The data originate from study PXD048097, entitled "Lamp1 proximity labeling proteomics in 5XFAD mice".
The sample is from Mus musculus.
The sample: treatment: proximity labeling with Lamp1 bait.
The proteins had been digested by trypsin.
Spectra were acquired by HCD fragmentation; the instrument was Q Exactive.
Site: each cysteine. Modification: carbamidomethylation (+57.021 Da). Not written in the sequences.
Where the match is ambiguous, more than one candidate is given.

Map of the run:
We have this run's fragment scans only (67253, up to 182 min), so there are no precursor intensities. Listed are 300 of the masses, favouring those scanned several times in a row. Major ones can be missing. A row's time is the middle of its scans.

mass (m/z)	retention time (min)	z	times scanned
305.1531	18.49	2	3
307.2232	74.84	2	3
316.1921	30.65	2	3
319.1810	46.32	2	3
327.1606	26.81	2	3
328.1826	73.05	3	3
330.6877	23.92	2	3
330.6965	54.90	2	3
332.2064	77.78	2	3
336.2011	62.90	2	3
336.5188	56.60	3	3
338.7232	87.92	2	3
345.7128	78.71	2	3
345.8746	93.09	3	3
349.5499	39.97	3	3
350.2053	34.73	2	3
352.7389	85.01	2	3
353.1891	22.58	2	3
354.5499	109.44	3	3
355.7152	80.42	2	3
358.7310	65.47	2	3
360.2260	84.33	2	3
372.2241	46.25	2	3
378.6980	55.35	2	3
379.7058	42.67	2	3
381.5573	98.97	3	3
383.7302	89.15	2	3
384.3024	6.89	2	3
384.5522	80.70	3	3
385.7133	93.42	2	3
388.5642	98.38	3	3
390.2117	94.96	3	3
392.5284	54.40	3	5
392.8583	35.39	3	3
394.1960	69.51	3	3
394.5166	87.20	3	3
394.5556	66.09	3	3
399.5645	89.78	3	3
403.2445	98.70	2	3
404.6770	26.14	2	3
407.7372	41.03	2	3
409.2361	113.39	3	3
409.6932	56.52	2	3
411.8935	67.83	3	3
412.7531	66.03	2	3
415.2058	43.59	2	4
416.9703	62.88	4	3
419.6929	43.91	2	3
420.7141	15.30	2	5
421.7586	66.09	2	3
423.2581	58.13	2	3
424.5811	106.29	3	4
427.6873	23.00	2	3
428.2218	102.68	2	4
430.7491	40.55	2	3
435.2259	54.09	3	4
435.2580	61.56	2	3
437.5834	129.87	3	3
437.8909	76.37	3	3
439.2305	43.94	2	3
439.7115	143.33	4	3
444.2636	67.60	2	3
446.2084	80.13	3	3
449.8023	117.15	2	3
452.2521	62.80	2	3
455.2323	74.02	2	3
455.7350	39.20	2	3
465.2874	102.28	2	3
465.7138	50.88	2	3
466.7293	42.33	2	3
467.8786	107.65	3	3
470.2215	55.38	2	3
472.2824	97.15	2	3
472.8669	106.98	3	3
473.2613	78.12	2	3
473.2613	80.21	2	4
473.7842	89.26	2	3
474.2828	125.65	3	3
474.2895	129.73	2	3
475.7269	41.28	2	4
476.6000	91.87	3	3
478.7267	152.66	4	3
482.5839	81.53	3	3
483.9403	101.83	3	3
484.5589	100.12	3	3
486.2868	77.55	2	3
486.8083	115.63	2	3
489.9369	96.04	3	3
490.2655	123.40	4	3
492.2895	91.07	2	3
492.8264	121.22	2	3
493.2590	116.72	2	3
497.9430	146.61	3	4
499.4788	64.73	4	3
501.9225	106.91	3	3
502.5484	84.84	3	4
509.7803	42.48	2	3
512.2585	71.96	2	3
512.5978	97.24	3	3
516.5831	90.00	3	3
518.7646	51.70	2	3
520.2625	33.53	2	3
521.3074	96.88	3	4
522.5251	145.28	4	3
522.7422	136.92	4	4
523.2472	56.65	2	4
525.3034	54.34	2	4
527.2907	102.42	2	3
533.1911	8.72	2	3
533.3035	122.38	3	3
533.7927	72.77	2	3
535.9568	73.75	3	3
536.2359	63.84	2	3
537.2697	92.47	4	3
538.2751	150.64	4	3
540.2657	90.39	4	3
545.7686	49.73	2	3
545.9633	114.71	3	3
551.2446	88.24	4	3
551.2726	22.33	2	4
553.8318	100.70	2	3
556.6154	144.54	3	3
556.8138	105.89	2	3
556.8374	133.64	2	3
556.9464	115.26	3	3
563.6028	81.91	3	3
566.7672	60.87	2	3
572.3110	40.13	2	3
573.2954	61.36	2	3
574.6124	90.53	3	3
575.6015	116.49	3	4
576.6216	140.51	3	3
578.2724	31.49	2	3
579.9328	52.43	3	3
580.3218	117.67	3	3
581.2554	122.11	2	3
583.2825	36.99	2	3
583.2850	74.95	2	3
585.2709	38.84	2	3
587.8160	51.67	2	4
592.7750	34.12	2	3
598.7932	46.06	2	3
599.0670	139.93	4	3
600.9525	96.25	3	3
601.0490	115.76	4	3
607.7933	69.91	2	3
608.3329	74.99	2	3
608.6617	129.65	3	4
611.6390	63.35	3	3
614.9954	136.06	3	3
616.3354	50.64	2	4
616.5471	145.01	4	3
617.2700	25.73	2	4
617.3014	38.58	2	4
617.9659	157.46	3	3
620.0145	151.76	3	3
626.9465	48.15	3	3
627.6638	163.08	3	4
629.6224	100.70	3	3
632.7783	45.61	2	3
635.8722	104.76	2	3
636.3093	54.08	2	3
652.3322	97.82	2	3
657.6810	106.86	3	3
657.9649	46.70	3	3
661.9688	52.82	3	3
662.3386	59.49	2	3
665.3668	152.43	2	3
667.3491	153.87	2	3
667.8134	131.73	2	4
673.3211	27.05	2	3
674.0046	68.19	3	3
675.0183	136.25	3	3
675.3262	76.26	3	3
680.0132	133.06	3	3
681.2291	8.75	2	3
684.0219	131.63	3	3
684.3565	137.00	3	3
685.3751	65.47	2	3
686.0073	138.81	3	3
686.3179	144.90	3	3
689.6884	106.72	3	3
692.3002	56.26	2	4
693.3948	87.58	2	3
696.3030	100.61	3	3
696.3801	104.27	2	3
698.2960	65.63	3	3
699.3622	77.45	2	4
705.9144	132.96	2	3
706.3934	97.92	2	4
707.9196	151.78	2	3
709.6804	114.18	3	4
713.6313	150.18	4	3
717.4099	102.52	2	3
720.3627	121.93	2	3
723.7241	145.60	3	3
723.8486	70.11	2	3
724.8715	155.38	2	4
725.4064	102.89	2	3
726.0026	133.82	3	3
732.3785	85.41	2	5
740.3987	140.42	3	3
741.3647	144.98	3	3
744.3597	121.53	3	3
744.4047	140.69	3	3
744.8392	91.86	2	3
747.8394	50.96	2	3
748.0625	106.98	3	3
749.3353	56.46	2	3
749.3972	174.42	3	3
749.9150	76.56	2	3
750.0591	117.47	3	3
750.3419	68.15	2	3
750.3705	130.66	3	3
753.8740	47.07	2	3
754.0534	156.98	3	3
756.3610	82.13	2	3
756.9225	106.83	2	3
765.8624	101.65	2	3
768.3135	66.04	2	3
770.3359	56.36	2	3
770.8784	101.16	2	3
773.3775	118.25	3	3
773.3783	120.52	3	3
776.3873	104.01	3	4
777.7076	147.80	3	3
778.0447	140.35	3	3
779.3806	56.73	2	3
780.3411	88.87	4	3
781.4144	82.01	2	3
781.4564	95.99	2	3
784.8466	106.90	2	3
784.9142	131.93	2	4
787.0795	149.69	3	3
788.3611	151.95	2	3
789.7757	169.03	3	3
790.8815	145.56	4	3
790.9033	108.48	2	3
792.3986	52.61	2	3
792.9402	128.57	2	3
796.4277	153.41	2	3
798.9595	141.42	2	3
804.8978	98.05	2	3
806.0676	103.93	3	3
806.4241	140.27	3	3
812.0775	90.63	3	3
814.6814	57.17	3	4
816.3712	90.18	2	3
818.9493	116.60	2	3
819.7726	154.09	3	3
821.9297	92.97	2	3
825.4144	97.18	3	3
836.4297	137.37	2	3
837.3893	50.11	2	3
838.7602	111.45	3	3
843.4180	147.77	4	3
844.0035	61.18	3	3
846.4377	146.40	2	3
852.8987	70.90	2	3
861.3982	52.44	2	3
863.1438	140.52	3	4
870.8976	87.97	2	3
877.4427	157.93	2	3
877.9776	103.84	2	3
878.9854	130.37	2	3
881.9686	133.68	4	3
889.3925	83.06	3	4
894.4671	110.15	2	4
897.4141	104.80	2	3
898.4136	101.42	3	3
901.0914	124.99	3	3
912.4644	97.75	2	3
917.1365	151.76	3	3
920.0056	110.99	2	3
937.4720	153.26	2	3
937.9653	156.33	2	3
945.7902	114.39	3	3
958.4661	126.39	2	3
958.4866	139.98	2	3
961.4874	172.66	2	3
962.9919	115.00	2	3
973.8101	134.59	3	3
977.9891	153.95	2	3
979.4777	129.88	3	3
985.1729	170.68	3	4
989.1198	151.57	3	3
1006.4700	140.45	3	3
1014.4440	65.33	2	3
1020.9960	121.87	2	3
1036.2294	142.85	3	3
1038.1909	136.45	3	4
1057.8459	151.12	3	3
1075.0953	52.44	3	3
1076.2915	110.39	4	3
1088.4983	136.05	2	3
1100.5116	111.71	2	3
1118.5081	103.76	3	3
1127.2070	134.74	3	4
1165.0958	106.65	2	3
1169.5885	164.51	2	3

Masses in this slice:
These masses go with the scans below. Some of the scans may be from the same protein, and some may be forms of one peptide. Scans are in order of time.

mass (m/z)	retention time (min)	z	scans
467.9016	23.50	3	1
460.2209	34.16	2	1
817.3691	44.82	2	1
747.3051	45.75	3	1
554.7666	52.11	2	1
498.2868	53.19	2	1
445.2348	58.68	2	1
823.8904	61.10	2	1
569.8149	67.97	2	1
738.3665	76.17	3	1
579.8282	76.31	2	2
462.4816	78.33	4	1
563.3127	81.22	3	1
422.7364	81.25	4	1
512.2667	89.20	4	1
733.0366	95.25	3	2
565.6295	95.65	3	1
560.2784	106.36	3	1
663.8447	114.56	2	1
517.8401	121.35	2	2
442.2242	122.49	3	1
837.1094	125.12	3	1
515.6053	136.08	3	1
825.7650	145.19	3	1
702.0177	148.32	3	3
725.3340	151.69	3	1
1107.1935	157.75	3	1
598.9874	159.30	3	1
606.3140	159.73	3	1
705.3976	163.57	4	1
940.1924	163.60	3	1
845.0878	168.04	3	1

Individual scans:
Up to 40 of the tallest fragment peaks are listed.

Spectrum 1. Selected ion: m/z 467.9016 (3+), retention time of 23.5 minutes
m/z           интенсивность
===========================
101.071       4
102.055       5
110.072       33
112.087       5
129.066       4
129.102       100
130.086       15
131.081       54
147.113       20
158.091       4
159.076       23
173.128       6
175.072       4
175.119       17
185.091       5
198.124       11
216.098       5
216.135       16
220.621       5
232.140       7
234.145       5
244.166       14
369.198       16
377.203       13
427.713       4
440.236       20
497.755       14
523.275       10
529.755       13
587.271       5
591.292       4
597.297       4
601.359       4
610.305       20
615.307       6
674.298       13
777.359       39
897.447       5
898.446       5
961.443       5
Peak labels: 101.071 is a2, 110.072 is Imm-H, 112.087 is Imm-R-NH3, 129.066 is b2, 158.091 is y1-NH3, 175.119 is y1, 216.098 is b3, 220.621 is y4²⁺, 232.140 is y2, 369.198 is y3, 440.236 is y4, 497.755 is y10-CH4SO²⁺, 523.275 is y5-CH4SO, 529.755 is y10²⁺, 587.271 is y5, 597.297 is b7-H2O, 610.305 is y6-CH4SO, 615.307 is b7, 674.298 is y6, 897.447 is y9-CH4SO, 898.446 is y9-CH4SO M+1, 961.443 is y9
Candidate: AGSKPSSLSM(+15.99)AHGR, confident
Protein: Protein bassoon (Bsn, O88737)

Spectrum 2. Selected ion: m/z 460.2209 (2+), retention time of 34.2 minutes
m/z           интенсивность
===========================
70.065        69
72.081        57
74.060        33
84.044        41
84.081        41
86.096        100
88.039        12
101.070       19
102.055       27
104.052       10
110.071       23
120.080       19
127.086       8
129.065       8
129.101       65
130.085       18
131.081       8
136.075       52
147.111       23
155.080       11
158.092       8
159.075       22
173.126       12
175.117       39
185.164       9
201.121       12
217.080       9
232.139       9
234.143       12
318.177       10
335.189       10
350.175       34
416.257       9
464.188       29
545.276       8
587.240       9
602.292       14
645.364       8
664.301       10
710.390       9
Peak labels: 70.065 is Imm-P, 84.081 is Imm-K-NH3, 104.052 is Imm-M, 129.101 is y1-H2O, 130.085 is y1-NH3, 136.075 is Imm-Y, 147.111 is y1, 318.177 is y7-CH4SO²⁺, 350.175 is y7²⁺, 545.276 is y5, 602.292 is y6
Candidate: YGPGPM(+15.99)GPK, confident
Protein: Protein bassoon (Bsn, O88737)

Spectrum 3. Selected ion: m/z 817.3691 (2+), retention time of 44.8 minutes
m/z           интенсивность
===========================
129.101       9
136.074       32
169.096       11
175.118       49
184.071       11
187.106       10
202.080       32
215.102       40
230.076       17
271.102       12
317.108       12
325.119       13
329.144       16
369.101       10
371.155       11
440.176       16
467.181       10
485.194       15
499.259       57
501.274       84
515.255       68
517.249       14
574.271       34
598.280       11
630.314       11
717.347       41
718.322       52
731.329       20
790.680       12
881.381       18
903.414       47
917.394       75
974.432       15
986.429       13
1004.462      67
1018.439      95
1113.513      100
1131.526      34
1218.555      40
Peak labels: 175.118 is y1, 184.071 is int NS-H2O, 187.106 is a2, 202.080 is int NS, 215.102 is b2, 230.076 is int DN, 317.108 is int DNS, 329.144 is b3, 485.194 is b5-H2O, 515.255 is y4, 598.280 is b6-H2O, 731.329 is y6, 917.394 is y8, 1018.439 is y9, 1113.513 is y10-H2O, 1131.526 is y10, 1218.555 is y11
Candidate: VDNSSLTGESEPQS(+27.99)R, fairly confident
Protein: Sodium/potassium-transporting ATPase subunit alpha-4 (Atp1a4, Q9WV27)

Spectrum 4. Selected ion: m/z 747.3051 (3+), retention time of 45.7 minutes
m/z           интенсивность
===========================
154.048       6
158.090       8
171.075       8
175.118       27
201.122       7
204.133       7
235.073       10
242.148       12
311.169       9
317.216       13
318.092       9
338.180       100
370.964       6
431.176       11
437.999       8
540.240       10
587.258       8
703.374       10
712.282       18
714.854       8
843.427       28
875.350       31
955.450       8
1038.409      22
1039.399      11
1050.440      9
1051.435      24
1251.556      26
Peak labels: 158.090 is y1-NH3, 171.075 is b2-CH4SO, 175.118 is y1, 235.073 is b2, 318.092 is int DSD, 338.180 is y2, 540.240 is y4, 712.282 is y6, 875.350 is y7, 1038.409 is y8
Candidate: SM(+15.99)ESN(+0.98)GRPSTHYYGDSDYR isolated at M+1, fairly confident
Protein: Protein bassoon (Bsn, O88737)

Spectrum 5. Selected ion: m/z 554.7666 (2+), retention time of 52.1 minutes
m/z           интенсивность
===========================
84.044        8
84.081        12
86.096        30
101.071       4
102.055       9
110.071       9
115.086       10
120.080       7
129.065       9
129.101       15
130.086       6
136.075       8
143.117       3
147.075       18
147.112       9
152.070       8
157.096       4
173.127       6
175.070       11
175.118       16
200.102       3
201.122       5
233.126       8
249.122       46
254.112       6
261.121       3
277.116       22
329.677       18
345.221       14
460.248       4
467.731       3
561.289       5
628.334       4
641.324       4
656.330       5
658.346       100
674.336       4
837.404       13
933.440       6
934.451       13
Peak labels: no assignments
Candidate: no confident match

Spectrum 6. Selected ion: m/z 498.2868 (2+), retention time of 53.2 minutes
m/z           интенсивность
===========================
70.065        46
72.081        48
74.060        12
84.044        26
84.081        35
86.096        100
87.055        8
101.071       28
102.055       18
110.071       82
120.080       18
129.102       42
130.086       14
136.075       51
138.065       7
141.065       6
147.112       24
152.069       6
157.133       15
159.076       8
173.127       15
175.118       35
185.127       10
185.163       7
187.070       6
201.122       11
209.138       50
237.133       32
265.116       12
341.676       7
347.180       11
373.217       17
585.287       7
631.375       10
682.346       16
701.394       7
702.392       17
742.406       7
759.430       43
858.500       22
Peak labels: 72.081 is Imm-V, 74.060 is Imm-T, 84.044 is Imm-E-H2O, 86.096 is Imm-L/I, 101.071 is Imm-Q, 102.055 is Imm-E, 110.071 is Imm-H, 175.118 is y1, 209.138 is a2, 237.133 is b2, 347.180 is b3-H2O, 631.375 is y5, 742.406 is y6-NH3, 759.430 is y6, 858.500 is y7
Candidate: HVQITIER, confident
Protein: von Willebrand factor A domain-containing protein 8 (Vwa8, Q8CC88)

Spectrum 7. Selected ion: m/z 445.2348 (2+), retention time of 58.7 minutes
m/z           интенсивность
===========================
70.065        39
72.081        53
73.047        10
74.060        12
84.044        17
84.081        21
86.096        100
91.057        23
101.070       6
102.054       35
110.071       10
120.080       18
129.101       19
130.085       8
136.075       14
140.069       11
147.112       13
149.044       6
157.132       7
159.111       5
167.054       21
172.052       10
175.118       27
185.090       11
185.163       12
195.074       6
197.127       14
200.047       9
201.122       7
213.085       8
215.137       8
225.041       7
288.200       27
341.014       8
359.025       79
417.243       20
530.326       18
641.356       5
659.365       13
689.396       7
Peak labels: 74.060 is Imm-T, 84.044 is Imm-E-H2O, 86.096 is Imm-L/I, 102.054 is a1, 175.118 is y1, 213.085 is b2-H2O, 288.200 is y2, 417.243 is y3, 530.326 is y4, 641.356 is y5-H2O, 659.365 is y5
Candidate: ETELELR, confident
Protein: Dynactin subunit 1 (Dctn1, O08788) (or a close relative)

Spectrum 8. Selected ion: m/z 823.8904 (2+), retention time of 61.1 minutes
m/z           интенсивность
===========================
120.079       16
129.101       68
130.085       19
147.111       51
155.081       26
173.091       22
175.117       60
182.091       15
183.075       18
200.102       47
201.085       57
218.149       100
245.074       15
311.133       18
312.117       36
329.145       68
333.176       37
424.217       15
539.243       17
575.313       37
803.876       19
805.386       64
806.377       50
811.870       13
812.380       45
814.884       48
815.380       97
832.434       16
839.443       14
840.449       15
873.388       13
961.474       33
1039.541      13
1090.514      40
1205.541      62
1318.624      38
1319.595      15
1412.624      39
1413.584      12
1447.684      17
Peak labels: 129.101 is y1-H2O, 130.085 is y1-NH3, 147.111 is y1, 173.091 is int AE-CO, 182.091 is b2-H2O, 183.075 is b2-NH3, 200.102 is b2, 201.085 is int AE, 218.149 is y2, 245.074 is int DE, 311.133 is b3-H2O, 312.117 is b3-NH3, 329.145 is b3, 333.176 is y3, 424.217 is b4-H2O, 539.243 is b5-H2O, 814.884 is p-H2O²⁺, 815.380 is p-NH3²⁺, 832.434 is y7, 961.474 is y8, 1090.514 is y9, 1205.541 is y10, 1318.624 is y11, 1447.684 is y12
Candidate: QAELDEEEKEIDAK, confident
Protein: Protein bassoon (Bsn, O88737) (or a close relative)

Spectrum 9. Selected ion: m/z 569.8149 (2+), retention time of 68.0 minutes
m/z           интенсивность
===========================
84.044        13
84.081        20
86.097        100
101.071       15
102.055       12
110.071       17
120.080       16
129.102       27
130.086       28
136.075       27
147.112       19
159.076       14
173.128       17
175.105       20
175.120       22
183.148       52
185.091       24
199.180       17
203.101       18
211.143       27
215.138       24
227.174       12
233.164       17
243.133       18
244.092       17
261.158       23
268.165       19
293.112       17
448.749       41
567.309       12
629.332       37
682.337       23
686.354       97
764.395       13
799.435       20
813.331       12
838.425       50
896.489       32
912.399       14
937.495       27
Peak labels: 84.044 is Imm-E-H2O, 86.097 is Imm-L/I, 102.055 is Imm-E, 175.120 is y1, 215.138 is a2, 243.133 is b2, 268.165 is int PLG, 448.749 is y10²⁺, 629.332 is y7, 686.354 is y8, 799.435 is y9, 896.489 is y10
Candidate: LEPLGPGGVSGR, fairly confident
Protein: Protein bassoon (Bsn, O88737)

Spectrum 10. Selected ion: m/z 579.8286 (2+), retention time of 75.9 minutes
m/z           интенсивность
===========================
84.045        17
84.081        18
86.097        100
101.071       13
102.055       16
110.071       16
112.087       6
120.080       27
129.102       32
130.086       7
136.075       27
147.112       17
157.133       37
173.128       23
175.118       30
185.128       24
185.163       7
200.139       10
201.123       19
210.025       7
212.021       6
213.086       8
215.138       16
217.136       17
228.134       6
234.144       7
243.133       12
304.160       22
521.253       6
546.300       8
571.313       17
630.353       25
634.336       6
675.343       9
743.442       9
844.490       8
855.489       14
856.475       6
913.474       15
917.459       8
Peak labels: 84.045 is Imm-E-H2O, 84.081 is Imm-K-NH3, 86.097 is Imm-L/I, 101.071 is Imm-Q, 102.055 is Imm-E, 129.102 is y1-H2O, 130.086 is y1-NH3, 147.112 is y1, 157.133 is a2, 185.128 is b2, 630.353 is y6, 743.442 is y7, 844.490 is y8
Candidate: ALETIGANLQK isolated at M+1, leaning

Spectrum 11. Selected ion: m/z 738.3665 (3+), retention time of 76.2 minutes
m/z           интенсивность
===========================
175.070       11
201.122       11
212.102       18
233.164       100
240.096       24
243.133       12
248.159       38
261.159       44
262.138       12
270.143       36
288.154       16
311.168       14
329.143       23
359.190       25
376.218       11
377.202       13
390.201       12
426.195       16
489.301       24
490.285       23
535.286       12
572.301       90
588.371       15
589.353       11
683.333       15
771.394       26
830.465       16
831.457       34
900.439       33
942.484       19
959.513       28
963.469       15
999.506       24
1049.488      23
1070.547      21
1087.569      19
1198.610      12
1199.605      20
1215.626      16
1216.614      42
Peak labels: 175.070 is b2, 262.138 is y2, 270.143 is b3-H2O, 288.154 is b3, 311.168 is int PNV, 329.143 is int EAQ, 359.190 is b4, 426.195 is int EAQP, 572.301 is y5, 683.333 is y6-NH3, 771.394 is y7, 900.439 is y8, 963.469 is y18²⁺, 999.506 is y9
Candidate: SSLATM(+15.99)AHAQSLVEAQPNVDK, fairly confident
Protein: 2-oxoglutarate dehydrogenase complex component E1 (Ogdh, Q60597)
Further peaks fit a co-eluting peptide: FLEQQNQVLETK (2+), giving 248.159 is y2, 261.159 is b2, 377.202 is y3, 390.201 is b3, 490.285 is y4, 589.353 is y5, 831.457 is y7, 959.513 is y8, 1087.569 is y9, 1216.614 is y10

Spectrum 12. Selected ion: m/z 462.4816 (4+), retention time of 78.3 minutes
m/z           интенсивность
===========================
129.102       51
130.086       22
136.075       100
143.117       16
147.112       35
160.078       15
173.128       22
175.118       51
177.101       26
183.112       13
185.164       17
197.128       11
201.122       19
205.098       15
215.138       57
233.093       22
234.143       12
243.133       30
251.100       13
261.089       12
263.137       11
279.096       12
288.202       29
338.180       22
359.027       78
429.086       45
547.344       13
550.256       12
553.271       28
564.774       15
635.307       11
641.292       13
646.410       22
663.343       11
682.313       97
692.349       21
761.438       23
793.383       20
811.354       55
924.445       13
Peak labels: 129.102 is y1-H2O, 130.086 is y1-NH3, 136.075 is Imm-Y, 147.112 is y1, 234.143 is y2, 338.180 is int HLS, 564.774 is y10²⁺, 682.313 is b13²⁺, 924.445 is y8
Candidate: ANTVYGLGFSSEHHLSK, fairly confident
Protein: Homer protein homolog 1 (Homer1, Q9Z2Y3)

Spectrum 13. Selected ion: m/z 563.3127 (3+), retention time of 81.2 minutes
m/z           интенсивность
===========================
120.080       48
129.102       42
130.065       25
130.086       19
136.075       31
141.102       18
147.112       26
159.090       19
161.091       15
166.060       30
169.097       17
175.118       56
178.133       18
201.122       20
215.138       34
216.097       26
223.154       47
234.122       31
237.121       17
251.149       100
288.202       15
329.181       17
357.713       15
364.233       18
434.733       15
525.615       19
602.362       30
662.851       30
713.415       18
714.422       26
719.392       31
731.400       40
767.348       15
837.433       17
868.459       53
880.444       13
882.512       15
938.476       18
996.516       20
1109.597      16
Peak labels: 175.118 is y1, 201.122 is int IS, 216.097 is int SQ, 223.154 is a2, 251.149 is b2, 288.202 is y2, 329.181 is int ISQ, 364.233 is b3, 434.733 is y7²⁺, 525.615 is y13³⁺, 602.362 is y5, 662.851 is y11²⁺, 719.392 is y12²⁺, 731.400 is y6, 868.459 is y7, 996.516 is y8, 1109.597 is y9
Candidate: LHISQLQHENSILR, confident
Protein: Dynactin subunit 1 (Dctn1, O08788)

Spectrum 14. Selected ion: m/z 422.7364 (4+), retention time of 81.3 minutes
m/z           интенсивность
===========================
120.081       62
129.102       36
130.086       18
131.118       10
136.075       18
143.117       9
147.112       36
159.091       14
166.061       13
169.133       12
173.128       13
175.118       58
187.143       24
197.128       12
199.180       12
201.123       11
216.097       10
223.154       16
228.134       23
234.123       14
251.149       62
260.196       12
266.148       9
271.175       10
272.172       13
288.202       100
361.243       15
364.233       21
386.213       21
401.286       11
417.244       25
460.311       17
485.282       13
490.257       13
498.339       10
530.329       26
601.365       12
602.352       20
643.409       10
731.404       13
Same neutral mass as scan 13, at another charge and at about the same time. Recurring here: scan 13's b2, b3, y1, y2 and y6.
Peak labels: 175.118 is y1, 223.154 is a2, 251.149 is b2, 271.175 is y2-NH3, 288.202 is y2, 364.233 is b3, 401.286 is y3, 731.404 is y6
Candidate: LHISQLQHENSILR, confident
Protein: Dynactin subunit 1 (Dctn1, O08788)

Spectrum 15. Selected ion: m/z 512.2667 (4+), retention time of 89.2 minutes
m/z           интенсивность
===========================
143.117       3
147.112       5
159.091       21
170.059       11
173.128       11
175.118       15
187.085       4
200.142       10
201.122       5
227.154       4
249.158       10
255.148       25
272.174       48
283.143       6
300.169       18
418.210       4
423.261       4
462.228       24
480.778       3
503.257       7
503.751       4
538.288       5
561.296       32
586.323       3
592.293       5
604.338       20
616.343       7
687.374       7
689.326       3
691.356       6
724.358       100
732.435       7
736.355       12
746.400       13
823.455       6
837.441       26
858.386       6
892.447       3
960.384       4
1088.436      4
Peak labels: 175.118 is y1, 423.261 is y7²⁺, 480.778 is y8²⁺, 538.288 is y9²⁺, 586.323 is y5-H2O, 604.338 is y5, 732.435 is y6, 858.386 is b7
Candidate: LQDRDTEIDDLKTQLSR, fairly confident
Protein: Syntaphilin (Snph, Q80U23)

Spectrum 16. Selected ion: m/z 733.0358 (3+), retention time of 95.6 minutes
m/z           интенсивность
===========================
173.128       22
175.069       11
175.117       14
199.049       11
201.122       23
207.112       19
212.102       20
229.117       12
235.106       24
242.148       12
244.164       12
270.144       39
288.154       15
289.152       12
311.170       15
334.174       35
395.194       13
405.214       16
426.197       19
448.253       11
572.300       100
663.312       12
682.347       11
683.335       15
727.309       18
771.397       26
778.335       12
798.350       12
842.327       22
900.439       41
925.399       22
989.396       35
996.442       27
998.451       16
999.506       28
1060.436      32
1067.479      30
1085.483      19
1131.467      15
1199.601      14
Against scan 11, the neutral mass is about 15.99 Da lighter. The peaks in common include scan 11's b2, b3, y5, y7, y8 and y9.
Peak labels: 175.069 is b2, 270.144 is b3-H2O, 288.154 is b3, 311.170 is int PNV, 426.197 is int EAQP, 572.300 is y5, 682.347 is y6-H2O, 683.335 is y6-NH3, 771.397 is y7, 900.439 is y8, 999.506 is y9, 1067.479 is b11-H2O
Candidate: SSLATMAHAQSLVEAQPNVDK, fairly confident
Protein: 2-oxoglutarate dehydrogenase complex component E1 (Ogdh, Q60597)
Further peaks fit a co-eluting peptide: GLYAAFDCTATM(+15.99)K (2+), giving 334.174 is b3, 395.194 is y3, 405.214 is b4, 727.309 is y6, 842.327 is y7, 989.396 is y8, 1060.436 is y9, 1131.467 is y10

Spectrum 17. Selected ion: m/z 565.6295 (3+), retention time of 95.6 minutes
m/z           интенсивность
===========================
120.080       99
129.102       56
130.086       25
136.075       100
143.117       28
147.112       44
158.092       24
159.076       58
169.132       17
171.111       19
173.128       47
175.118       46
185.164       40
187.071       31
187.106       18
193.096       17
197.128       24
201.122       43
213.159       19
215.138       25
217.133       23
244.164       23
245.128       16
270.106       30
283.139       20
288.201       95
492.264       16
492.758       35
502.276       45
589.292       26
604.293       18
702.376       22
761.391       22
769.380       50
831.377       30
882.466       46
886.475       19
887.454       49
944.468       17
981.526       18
Peak labels: 129.102 is y1-H2O, 130.086 is y1-NH3, 147.112 is y1, 159.076 is a2, 187.071 is b2, 244.164 is y2, 270.106 is b3-H2O, 769.380 is y7, 882.466 is y8, 981.526 is y9
Candidate: DATVAQQVLSDSVHPK, fairly confident
Protein: Elmod1 protein (Elmod1, B7ZN20)

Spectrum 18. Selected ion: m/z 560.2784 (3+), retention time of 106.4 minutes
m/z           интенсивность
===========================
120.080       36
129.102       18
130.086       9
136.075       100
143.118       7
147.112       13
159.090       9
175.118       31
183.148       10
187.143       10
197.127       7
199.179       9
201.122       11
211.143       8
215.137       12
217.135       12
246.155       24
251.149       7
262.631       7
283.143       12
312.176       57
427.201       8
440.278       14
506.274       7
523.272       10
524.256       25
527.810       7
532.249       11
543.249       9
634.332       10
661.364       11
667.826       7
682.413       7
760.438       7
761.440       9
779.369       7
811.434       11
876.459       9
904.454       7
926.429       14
Peak labels: 175.118 is y1, 246.155 is y2, 667.826 is y13²⁺
Candidate: GSLSSLEQGSVTGTEAR, tentative; alternatively ETISALHFCETLTR isolated at M+1, doubtful
Different peptides fit this precursor.
Protein: ATP-binding cassette sub-family G member 5 (Abcg5, Q99PE8), if the peptide is right

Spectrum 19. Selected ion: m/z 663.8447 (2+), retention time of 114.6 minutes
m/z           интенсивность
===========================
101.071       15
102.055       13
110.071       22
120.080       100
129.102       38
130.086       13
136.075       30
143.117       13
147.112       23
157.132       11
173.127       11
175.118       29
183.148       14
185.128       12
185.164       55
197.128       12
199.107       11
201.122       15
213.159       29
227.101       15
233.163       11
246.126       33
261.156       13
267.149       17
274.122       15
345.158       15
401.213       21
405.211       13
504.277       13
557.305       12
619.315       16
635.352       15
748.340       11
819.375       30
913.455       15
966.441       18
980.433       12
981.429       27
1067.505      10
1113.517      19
Peak labels: 102.055 is Imm-E, 120.080 is Imm-F, 129.102 is y1-H2O, 130.086 is y1-NH3, 147.112 is y1, 185.164 is a2, 213.159 is b2, 261.156 is y2, 405.211 is y4, 504.277 is y5, 619.315 is y6, 748.340 is y7, 819.375 is y8, 966.441 is y9, 1113.517 is y10
Candidate: LVFFAEDVGSNK isolated at M+1, fairly confident
Protein: Amyloid-beta precursor protein (App, P12023)

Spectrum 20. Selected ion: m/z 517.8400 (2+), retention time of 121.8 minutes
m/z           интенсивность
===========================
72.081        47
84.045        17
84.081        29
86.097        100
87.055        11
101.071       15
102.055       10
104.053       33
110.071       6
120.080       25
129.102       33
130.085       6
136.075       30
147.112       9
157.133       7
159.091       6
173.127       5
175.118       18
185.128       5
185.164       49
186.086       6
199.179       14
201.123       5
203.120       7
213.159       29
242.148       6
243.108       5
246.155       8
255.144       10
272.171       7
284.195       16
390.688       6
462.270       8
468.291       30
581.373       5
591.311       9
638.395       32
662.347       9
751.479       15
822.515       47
Peak labels: 72.081 is Imm-V, 86.097 is Imm-L/I, 157.133 is int IA-CO, 175.118 is y1, 185.128 is int IA, 185.164 is a2, 213.159 is b2, 242.148 is int ALG, 255.144 is y2-NH3, 272.171 is y2, 284.195 is b3, 468.291 is y4, 581.373 is y5, 638.395 is y6, 751.479 is y7, 822.515 is y8
Candidate: VIALGLPVPR, confident
Protein: von Willebrand factor A domain-containing protein 8 (Vwa8, Q8CC88)

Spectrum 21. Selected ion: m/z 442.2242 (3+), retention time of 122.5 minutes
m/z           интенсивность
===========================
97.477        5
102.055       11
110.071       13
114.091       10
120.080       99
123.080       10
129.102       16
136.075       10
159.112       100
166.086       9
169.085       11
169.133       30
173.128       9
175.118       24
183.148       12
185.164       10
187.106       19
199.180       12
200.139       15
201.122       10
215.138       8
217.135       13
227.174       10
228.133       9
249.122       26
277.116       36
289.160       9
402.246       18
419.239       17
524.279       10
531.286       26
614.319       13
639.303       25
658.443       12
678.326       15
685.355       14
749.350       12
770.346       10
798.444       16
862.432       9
Peak labels: 102.055 is Imm-E, 120.080 is Imm-F, 159.112 is a2, 175.118 is y1, 187.106 is b2, 200.139 is int LN-CO, 228.133 is int LN, 249.122 is int FE-CO, 277.116 is int FE, 289.160 is y2, 402.246 is y3, 531.286 is y4, 614.319 is y5-CH4SO, 678.326 is y5, 685.355 is y6-CH4SO, 749.350 is y6, 798.444 is y7-CH4SO, 862.432 is y7
Candidate: SVFEIAM(+15.99)ELNR, confident
Protein: Lipoamide acyltransferase component of branched-chain alpha-keto acid dehydrogenase complex, mitochondrial (Dbt, P53395)

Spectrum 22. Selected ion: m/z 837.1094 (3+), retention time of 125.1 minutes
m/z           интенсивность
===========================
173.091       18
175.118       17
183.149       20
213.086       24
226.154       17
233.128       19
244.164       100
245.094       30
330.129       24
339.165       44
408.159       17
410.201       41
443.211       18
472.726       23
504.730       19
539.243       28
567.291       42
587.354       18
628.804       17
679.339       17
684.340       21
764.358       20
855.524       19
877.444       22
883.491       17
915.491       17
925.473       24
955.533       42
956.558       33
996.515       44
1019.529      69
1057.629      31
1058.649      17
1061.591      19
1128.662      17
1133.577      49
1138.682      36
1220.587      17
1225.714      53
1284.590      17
Peak labels: 183.149 is a2, 226.154 is y2-H2O, 244.164 is y2, 408.159 is int YPM(+15.99), 764.358 is int PDYKPY, 855.524 is y8, 877.444 is b7, 1057.629 is y10, 1128.662 is y11, 1133.577 is b20²⁺, 1225.714 is y12, 1284.590 is b10
Candidate: LPDYKPYPM(+15.99)YPATTSLVNVVPK, fairly confident
Protein: Cyclin-dependent kinase 5 (Cdk5, P49615)

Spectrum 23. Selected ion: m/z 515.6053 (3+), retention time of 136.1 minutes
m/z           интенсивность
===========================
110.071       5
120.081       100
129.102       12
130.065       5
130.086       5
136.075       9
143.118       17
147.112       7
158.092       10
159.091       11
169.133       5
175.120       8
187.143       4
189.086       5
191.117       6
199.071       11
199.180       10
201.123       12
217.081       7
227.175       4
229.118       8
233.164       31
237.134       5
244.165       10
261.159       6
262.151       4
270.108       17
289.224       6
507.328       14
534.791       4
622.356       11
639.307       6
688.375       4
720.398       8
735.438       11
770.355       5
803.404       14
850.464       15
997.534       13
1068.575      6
Peak labels: 120.081 is Imm-F, 129.102 is y1-H2O, 130.086 is y1-NH3, 147.112 is y1, 189.086 is int DT-CO, 199.071 is int DT-H2O, 201.123 is int LD-CO, 217.081 is int DT, 229.118 is int LD, 233.164 is a2, 261.159 is b2, 289.224 is y2, 507.328 is y4, 534.791 is y9²⁺, 622.356 is y5, 735.438 is y6, 850.464 is y7, 997.534 is y8, 1068.575 is y9
Candidate: FLDTAFDLDAFK(+14.02)K, fairly confident
Protein: 2-oxoglutarate dehydrogenase complex component E1 (Ogdh, Q60597)

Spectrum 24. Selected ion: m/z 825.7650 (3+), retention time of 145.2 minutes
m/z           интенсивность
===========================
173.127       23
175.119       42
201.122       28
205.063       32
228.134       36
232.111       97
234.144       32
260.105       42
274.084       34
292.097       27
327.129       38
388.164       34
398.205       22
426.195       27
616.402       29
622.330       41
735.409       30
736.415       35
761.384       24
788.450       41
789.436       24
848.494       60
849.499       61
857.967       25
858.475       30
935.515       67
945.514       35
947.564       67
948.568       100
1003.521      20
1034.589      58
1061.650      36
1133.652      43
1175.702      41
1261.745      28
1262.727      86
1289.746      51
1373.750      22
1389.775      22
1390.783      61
Peak labels: 205.063 is b2, 274.084 is b3-H2O, 292.097 is b3, 327.129 is int PDN, 426.195 is int PDNV, 616.402 is y5, 788.450 is y7, 857.967 is y16²⁺, 858.475 is y16²⁺ M+1, 935.515 is y8, 1034.589 is y9, 1133.652 is y10, 1289.746 is y12
Candidate: GM(+15.99)SLNLEPDNVGVVVFGN(+0.98)DKLIK, fairly confident
Protein: ATP synthase F(1) complex subunit alpha, mitochondrial (Atp5f1a, Q03265)

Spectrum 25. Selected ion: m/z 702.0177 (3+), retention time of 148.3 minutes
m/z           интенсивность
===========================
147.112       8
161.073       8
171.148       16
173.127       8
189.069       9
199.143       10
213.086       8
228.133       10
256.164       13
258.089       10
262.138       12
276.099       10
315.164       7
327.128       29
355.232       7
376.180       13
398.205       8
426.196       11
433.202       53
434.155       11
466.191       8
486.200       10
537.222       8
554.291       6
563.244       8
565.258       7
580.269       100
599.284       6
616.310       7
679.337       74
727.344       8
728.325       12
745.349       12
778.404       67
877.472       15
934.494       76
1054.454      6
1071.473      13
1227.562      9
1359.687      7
Peak labels: 147.112 is y1, 161.073 is a2, 171.148 is int VV-CO, 189.069 is b2, 199.143 is int VV, 213.086 is int PD, 228.133 is int LN, 256.164 is int VGV, 258.089 is b3-H2O, 262.138 is y2, 276.099 is b3, 315.164 is int SLN, 327.128 is int PDN, 355.232 is int VGVV, 376.180 is y3, 426.196 is int PDNV, 433.202 is y4, 486.200 is b5-NH3, 563.244 is y5-NH3, 580.269 is y5, 599.284 is b6-NH3, 616.310 is b6, 679.337 is y6, 727.344 is b7-H2O, 728.325 is b7-NH3, 745.349 is b7, 778.404 is y7, 877.472 is y8, 934.494 is y9, 1054.454 is b10-NH3, 1071.473 is b10, 1227.562 is b12, 1359.687 is y13
Candidate: GMSLNLEPDNVGVVVFGNDK, confident
Protein: ATP synthase F(1) complex subunit alpha, mitochondrial (Atp5f1a, Q03265)

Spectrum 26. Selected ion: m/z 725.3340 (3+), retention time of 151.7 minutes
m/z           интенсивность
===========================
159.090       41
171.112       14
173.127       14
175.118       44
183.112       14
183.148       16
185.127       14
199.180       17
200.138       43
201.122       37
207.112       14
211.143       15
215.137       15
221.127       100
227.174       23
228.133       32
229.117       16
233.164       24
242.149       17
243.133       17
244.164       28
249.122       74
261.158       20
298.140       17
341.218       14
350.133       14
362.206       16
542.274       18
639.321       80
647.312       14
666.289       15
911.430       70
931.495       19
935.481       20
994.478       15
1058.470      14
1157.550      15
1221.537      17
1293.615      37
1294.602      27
Peak labels: 175.118 is y1, 201.122 is int DL-CO, 221.127 is a2, 229.117 is int DL, 233.164 is int FI-CO, 243.133 is y3²⁺, 249.122 is b2, 261.158 is int FI, 350.133 is int FSD, 362.206 is b3, 542.274 is y4, 639.321 is y5, 911.430 is y8, 1058.470 is y9, 1221.537 is y10
Candidate: TFIFSDLEYM(+15.99)GQSPGFYR, confident
Protein: Tryptophan--tRNA ligase, cytoplasmic (Wars1, P32921)

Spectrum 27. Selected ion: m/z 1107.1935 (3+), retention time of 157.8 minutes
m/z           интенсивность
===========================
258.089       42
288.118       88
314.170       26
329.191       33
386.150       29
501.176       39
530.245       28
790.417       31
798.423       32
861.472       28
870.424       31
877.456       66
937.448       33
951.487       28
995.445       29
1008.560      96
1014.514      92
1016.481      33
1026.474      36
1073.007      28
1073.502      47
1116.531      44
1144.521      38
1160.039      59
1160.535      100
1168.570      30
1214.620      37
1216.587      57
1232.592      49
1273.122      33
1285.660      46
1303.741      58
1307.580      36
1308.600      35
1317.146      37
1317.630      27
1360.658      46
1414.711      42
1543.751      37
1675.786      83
Peak labels: 288.118 is b3, 314.170 is int ALE, 329.191 is y3, 530.245 is b5, 790.417 is y7, 870.424 is b9-H2O, 877.456 is y8, 937.448 is y17²⁺, 1014.514 is y9, 1073.007 is y20²⁺, 1073.502 is y20²⁺ M+1, 1116.531 is y21²⁺, 1160.039 is y22²⁺, 1160.535 is y22²⁺ M+1, 1214.620 is y11, 1216.587 is y23²⁺, 1232.592 is b13, 1273.122 is y24²⁺, 1285.660 is y12, 1414.711 is y13, 1543.751 is y14
Candidate: TDALEASSLLSSGVDCGLEEASLHSSFNLGPR, confident
Protein: Syntaphilin (Snph, Q80U23)

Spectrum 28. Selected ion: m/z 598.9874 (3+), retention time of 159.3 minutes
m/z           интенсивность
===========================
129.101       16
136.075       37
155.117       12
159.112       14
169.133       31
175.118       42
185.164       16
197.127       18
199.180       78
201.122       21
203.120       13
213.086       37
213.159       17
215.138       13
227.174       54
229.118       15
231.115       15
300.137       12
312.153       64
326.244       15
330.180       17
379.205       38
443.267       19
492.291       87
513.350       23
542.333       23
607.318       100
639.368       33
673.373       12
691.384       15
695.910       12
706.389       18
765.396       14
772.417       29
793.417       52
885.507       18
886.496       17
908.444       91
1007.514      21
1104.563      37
Peak labels: 169.133 is int PV-CO, 175.118 is y1, 185.164 is int IV-CO, 197.127 is int PV, 199.180 is a2, 201.122 is int DI-CO, 203.120 is int VM-CO, 213.159 is int IV, 227.174 is b2, 229.118 is int DI, 231.115 is int VM, 312.153 is int PVD, 326.244 is b3, 379.205 is y3, 492.291 is y4, 607.318 is y5, 673.373 is b6-H2O, 691.384 is b6, 706.389 is y6, 793.417 is y7, 908.444 is y8, 1007.514 is y9, 1104.563 is y10
Candidate: IIVMSFPVDSVDIGFR, confident
Protein: Auxilin (Dnajc6, Q80TZ3)

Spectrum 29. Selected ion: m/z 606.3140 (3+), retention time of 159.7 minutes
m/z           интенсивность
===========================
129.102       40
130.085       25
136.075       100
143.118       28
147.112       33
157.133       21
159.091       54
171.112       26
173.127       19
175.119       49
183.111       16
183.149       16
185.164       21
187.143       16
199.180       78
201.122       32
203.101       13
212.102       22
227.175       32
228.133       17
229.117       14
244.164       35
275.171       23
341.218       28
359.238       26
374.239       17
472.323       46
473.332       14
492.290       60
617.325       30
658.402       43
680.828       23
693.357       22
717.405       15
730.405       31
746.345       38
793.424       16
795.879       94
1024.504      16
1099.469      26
Peak labels: 129.102 is y1-H2O, 130.085 is y1-NH3, 136.075 is Imm-Y, 147.112 is y1, 203.101 is b2, 228.133 is int VAG, 275.171 is y3, 374.239 is y4, 617.325 is y6, 730.405 is y7, 1024.504 is y9
Candidate: TTSLELFMYLNEVAGK isolated at M+1, fairly confident

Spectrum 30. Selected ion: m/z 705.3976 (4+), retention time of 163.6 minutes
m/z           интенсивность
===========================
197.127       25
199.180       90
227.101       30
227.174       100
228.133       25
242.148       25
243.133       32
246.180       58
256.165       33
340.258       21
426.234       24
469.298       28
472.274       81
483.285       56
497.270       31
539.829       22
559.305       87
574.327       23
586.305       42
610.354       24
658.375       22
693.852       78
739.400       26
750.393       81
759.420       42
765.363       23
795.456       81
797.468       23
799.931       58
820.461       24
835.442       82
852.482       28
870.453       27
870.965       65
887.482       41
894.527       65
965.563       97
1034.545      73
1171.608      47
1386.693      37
Peak labels: 199.180 is a2, 227.101 is int EP, 227.174 is b2, 228.133 is int AGV, 242.148 is int AAV, 243.133 is int IE, 246.180 is y2, 256.165 is int ALA, 340.258 is b3, 426.234 is int PTAGV, 469.298 is b4, 472.274 is y4, 497.270 is int PTAGVA, 559.305 is y5, 586.305 is y10²⁺, 658.375 is y6, 693.852 is y12²⁺, 750.393 is y13²⁺, 759.420 is y7, 795.456 is b8, 799.931 is y14²⁺, 835.442 is y15²⁺, 870.453 is y8-NH3, 870.965 is y16²⁺, 887.482 is y8, 894.527 is b9, 965.563 is b10, 1034.545 is y9, 1171.608 is y10, 1386.693 is y12
Candidate: LLIEPTAGVALAAVLSQHFQTVSPEVK, confident
Protein: Serine racemase (Srr, Q9QZX7)

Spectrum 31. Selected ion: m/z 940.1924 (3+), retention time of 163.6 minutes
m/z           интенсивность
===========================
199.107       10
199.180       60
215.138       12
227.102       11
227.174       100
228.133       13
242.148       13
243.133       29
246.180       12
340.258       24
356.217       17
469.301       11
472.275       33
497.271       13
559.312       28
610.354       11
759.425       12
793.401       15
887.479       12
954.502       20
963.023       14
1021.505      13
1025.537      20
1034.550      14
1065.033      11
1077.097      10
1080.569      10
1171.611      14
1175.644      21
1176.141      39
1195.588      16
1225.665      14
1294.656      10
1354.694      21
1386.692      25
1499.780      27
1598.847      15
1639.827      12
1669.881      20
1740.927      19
Same neutral mass as scan 30, in a different charge state and at about the same time. Shared peaks include scan 30's y2, y4, y5, y7, y8, y9, y10 and y12.
Peak labels: 199.107 is int PT, 199.180 is a2, 215.138 is int IE-CO, 227.102 is int EP, 227.174 is b2, 228.133 is int AGV, 242.148 is int AAV, 243.133 is int IE, 246.180 is y2, 340.258 is b3, 356.217 is int LIE, 469.301 is b4, 472.275 is y4, 497.271 is int PTAGVA, 559.312 is y5, 759.425 is y7, 887.479 is y8, 954.502 is y18-NH3²⁺, 963.023 is y18²⁺, 1034.550 is y9, 1171.611 is y10, 1175.644 is y23²⁺, 1176.141 is y23²⁺ M+1, 1386.692 is y12, 1499.780 is y13, 1598.847 is y14, 1669.881 is y15, 1740.927 is y16
Candidate: LLIEPTAGVALAAVLSQHFQTVSPEVK, confident
Protein: Serine racemase (Srr, Q9QZX7)

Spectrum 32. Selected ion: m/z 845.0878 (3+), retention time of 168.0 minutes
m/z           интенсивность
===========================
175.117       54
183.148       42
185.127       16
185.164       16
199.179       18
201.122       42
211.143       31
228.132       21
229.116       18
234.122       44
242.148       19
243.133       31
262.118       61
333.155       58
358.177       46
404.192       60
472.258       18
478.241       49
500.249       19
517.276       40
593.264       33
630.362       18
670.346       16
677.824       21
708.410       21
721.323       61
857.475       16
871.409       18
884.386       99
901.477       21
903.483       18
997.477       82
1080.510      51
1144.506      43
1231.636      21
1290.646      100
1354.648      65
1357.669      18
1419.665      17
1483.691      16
Peak labels: 175.117 is y1, 183.148 is int PI-CO, 185.127 is int AL, 201.122 is int SI, 211.143 is int PI, 234.122 is a2, 243.133 is int IE, 262.118 is b2, 333.155 is b3, 358.177 is int PIM(+15.99), 404.192 is b4, 478.241 is y4, 500.249 is b5-NH3, 517.276 is b5, 593.264 is y5, 630.362 is b6, 670.346 is b7-NH3, 677.824 is y11²⁺, 721.323 is y6, 884.386 is y7, 997.477 is y8, 1080.510 is y9-CH4SO, 1144.506 is y9, 1290.646 is y11-CH4SO, 1354.648 is y11, 1483.691 is y12
Candidate: NFAALLGYSIEPIM(+15.99)LYQDMTAR, confident
Protein: von Willebrand factor A domain-containing protein 8 (Vwa8, Q8CC88)

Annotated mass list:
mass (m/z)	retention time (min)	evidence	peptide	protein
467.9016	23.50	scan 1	AGSKPSSLSM(+15.99)AHGR	Bsn
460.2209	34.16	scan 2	YGPGPM(+15.99)GPK	Bsn
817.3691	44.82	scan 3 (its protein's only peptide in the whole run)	VDNSSLTGESEPQS(+27.99)R	Atp1a4 (rests on one peptide)
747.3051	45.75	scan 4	SM(+15.99)ESN(+0.98)GRPSTHYYGDSDYR isolated at M+1	Bsn
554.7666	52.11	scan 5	not assigned	-
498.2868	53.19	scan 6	HVQITIER	Vwa8
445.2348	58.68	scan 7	ETELELR	Dctn1 (or a close relative)
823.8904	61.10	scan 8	QAELDEEEKEIDAK	Bsn (or a close relative)
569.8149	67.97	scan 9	LEPLGPGGVSGR	Bsn
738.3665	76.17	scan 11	SSLATM(+15.99)AHAQSLVEAQPNVDK	Ogdh
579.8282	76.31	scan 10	ALETIGANLQK isolated at M+1 (uncertain)	-
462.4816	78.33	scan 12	ANTVYGLGFSSEHHLSK	Homer1
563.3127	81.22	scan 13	LHISQLQHENSILR	Dctn1
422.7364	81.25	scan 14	LHISQLQHENSILR	Dctn1
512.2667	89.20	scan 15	LQDRDTEIDDLKTQLSR	Snph
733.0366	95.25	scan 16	SSLATMAHAQSLVEAQPNVDK	Ogdh
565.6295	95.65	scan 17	DATVAQQVLSDSVHPK	Elmod1
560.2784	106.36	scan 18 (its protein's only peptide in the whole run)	GSLSSLEQGSVTGTEAR (uncertain)	Abcg5, if the peptide is right (rests on one peptide)
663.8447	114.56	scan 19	LVFFAEDVGSNK isolated at M+1	App
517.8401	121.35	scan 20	VIALGLPVPR	Vwa8
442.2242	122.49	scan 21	SVFEIAM(+15.99)ELNR	Dbt
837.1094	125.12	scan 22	LPDYKPYPM(+15.99)YPATTSLVNVVPK	Cdk5
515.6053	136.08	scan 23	FLDTAFDLDAFK(+14.02)K	Ogdh
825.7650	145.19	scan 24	GM(+15.99)SLNLEPDNVGVVVFGN(+0.98)DKLIK	Atp5f1a
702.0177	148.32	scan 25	GMSLNLEPDNVGVVVFGNDK	Atp5f1a
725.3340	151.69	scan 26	TFIFSDLEYM(+15.99)GQSPGFYR	Wars1
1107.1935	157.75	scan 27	TDALEASSLLSSGVDCGLEEASLHSSFNLGPR	Snph
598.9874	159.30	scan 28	IIVMSFPVDSVDIGFR	Dnajc6
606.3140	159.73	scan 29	TTSLELFMYLNEVAGK isolated at M+1	-
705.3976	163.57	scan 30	LLIEPTAGVALAAVLSQHFQTVSPEVK	Srr
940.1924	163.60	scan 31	LLIEPTAGVALAAVLSQHFQTVSPEVK	Srr
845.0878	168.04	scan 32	NFAALLGYSIEPIM(+15.99)LYQDMTAR	Vwa8

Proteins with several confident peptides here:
- Scans 1, 2, 4, 8 and 9: 5 peptides of Protein bassoon (Bsn, O88737). These scans cover residues 2971-2984, 3263-3274, 3317-3335, 3343-3351 and 3489-3502 of its 3942 residues. 1 of the peptides could also come from a close relative.
- Scans 6, 20 and 32: 3 peptides of von Willebrand factor A domain-containing protein 8 (Vwa8, Q8CC88). These scans cover residues 237-246, 458-479 and 1535-1542 of its 1905 residues.
- Scans 7, 13 and 14: 2 peptides of Dynactin subunit 1 (Dctn1, O08788). These scans cover residues 480-486 and 1102-1115 of its 1281 residues. 1 of the peptides could also come from a close relative.
- Scans 11, 16 and 23: 2 peptides of 2-oxoglutarate dehydrogenase complex component E1 (Ogdh, Q60597). These scans cover residues 102-122 and 1009-1021 of its 1023 residues.
- Scans 15 and 27: 2 peptides of Syntaphilin (Snph, Q80U23). These scans cover residues 100-116 and 255-286 of its 495 residues.
- Scans 24 and 25: 2 peptides of ATP synthase F(1) complex subunit alpha, mitochondrial (Atp5f1a, Q03265). These scans cover residues 104-126 of its 553 residues.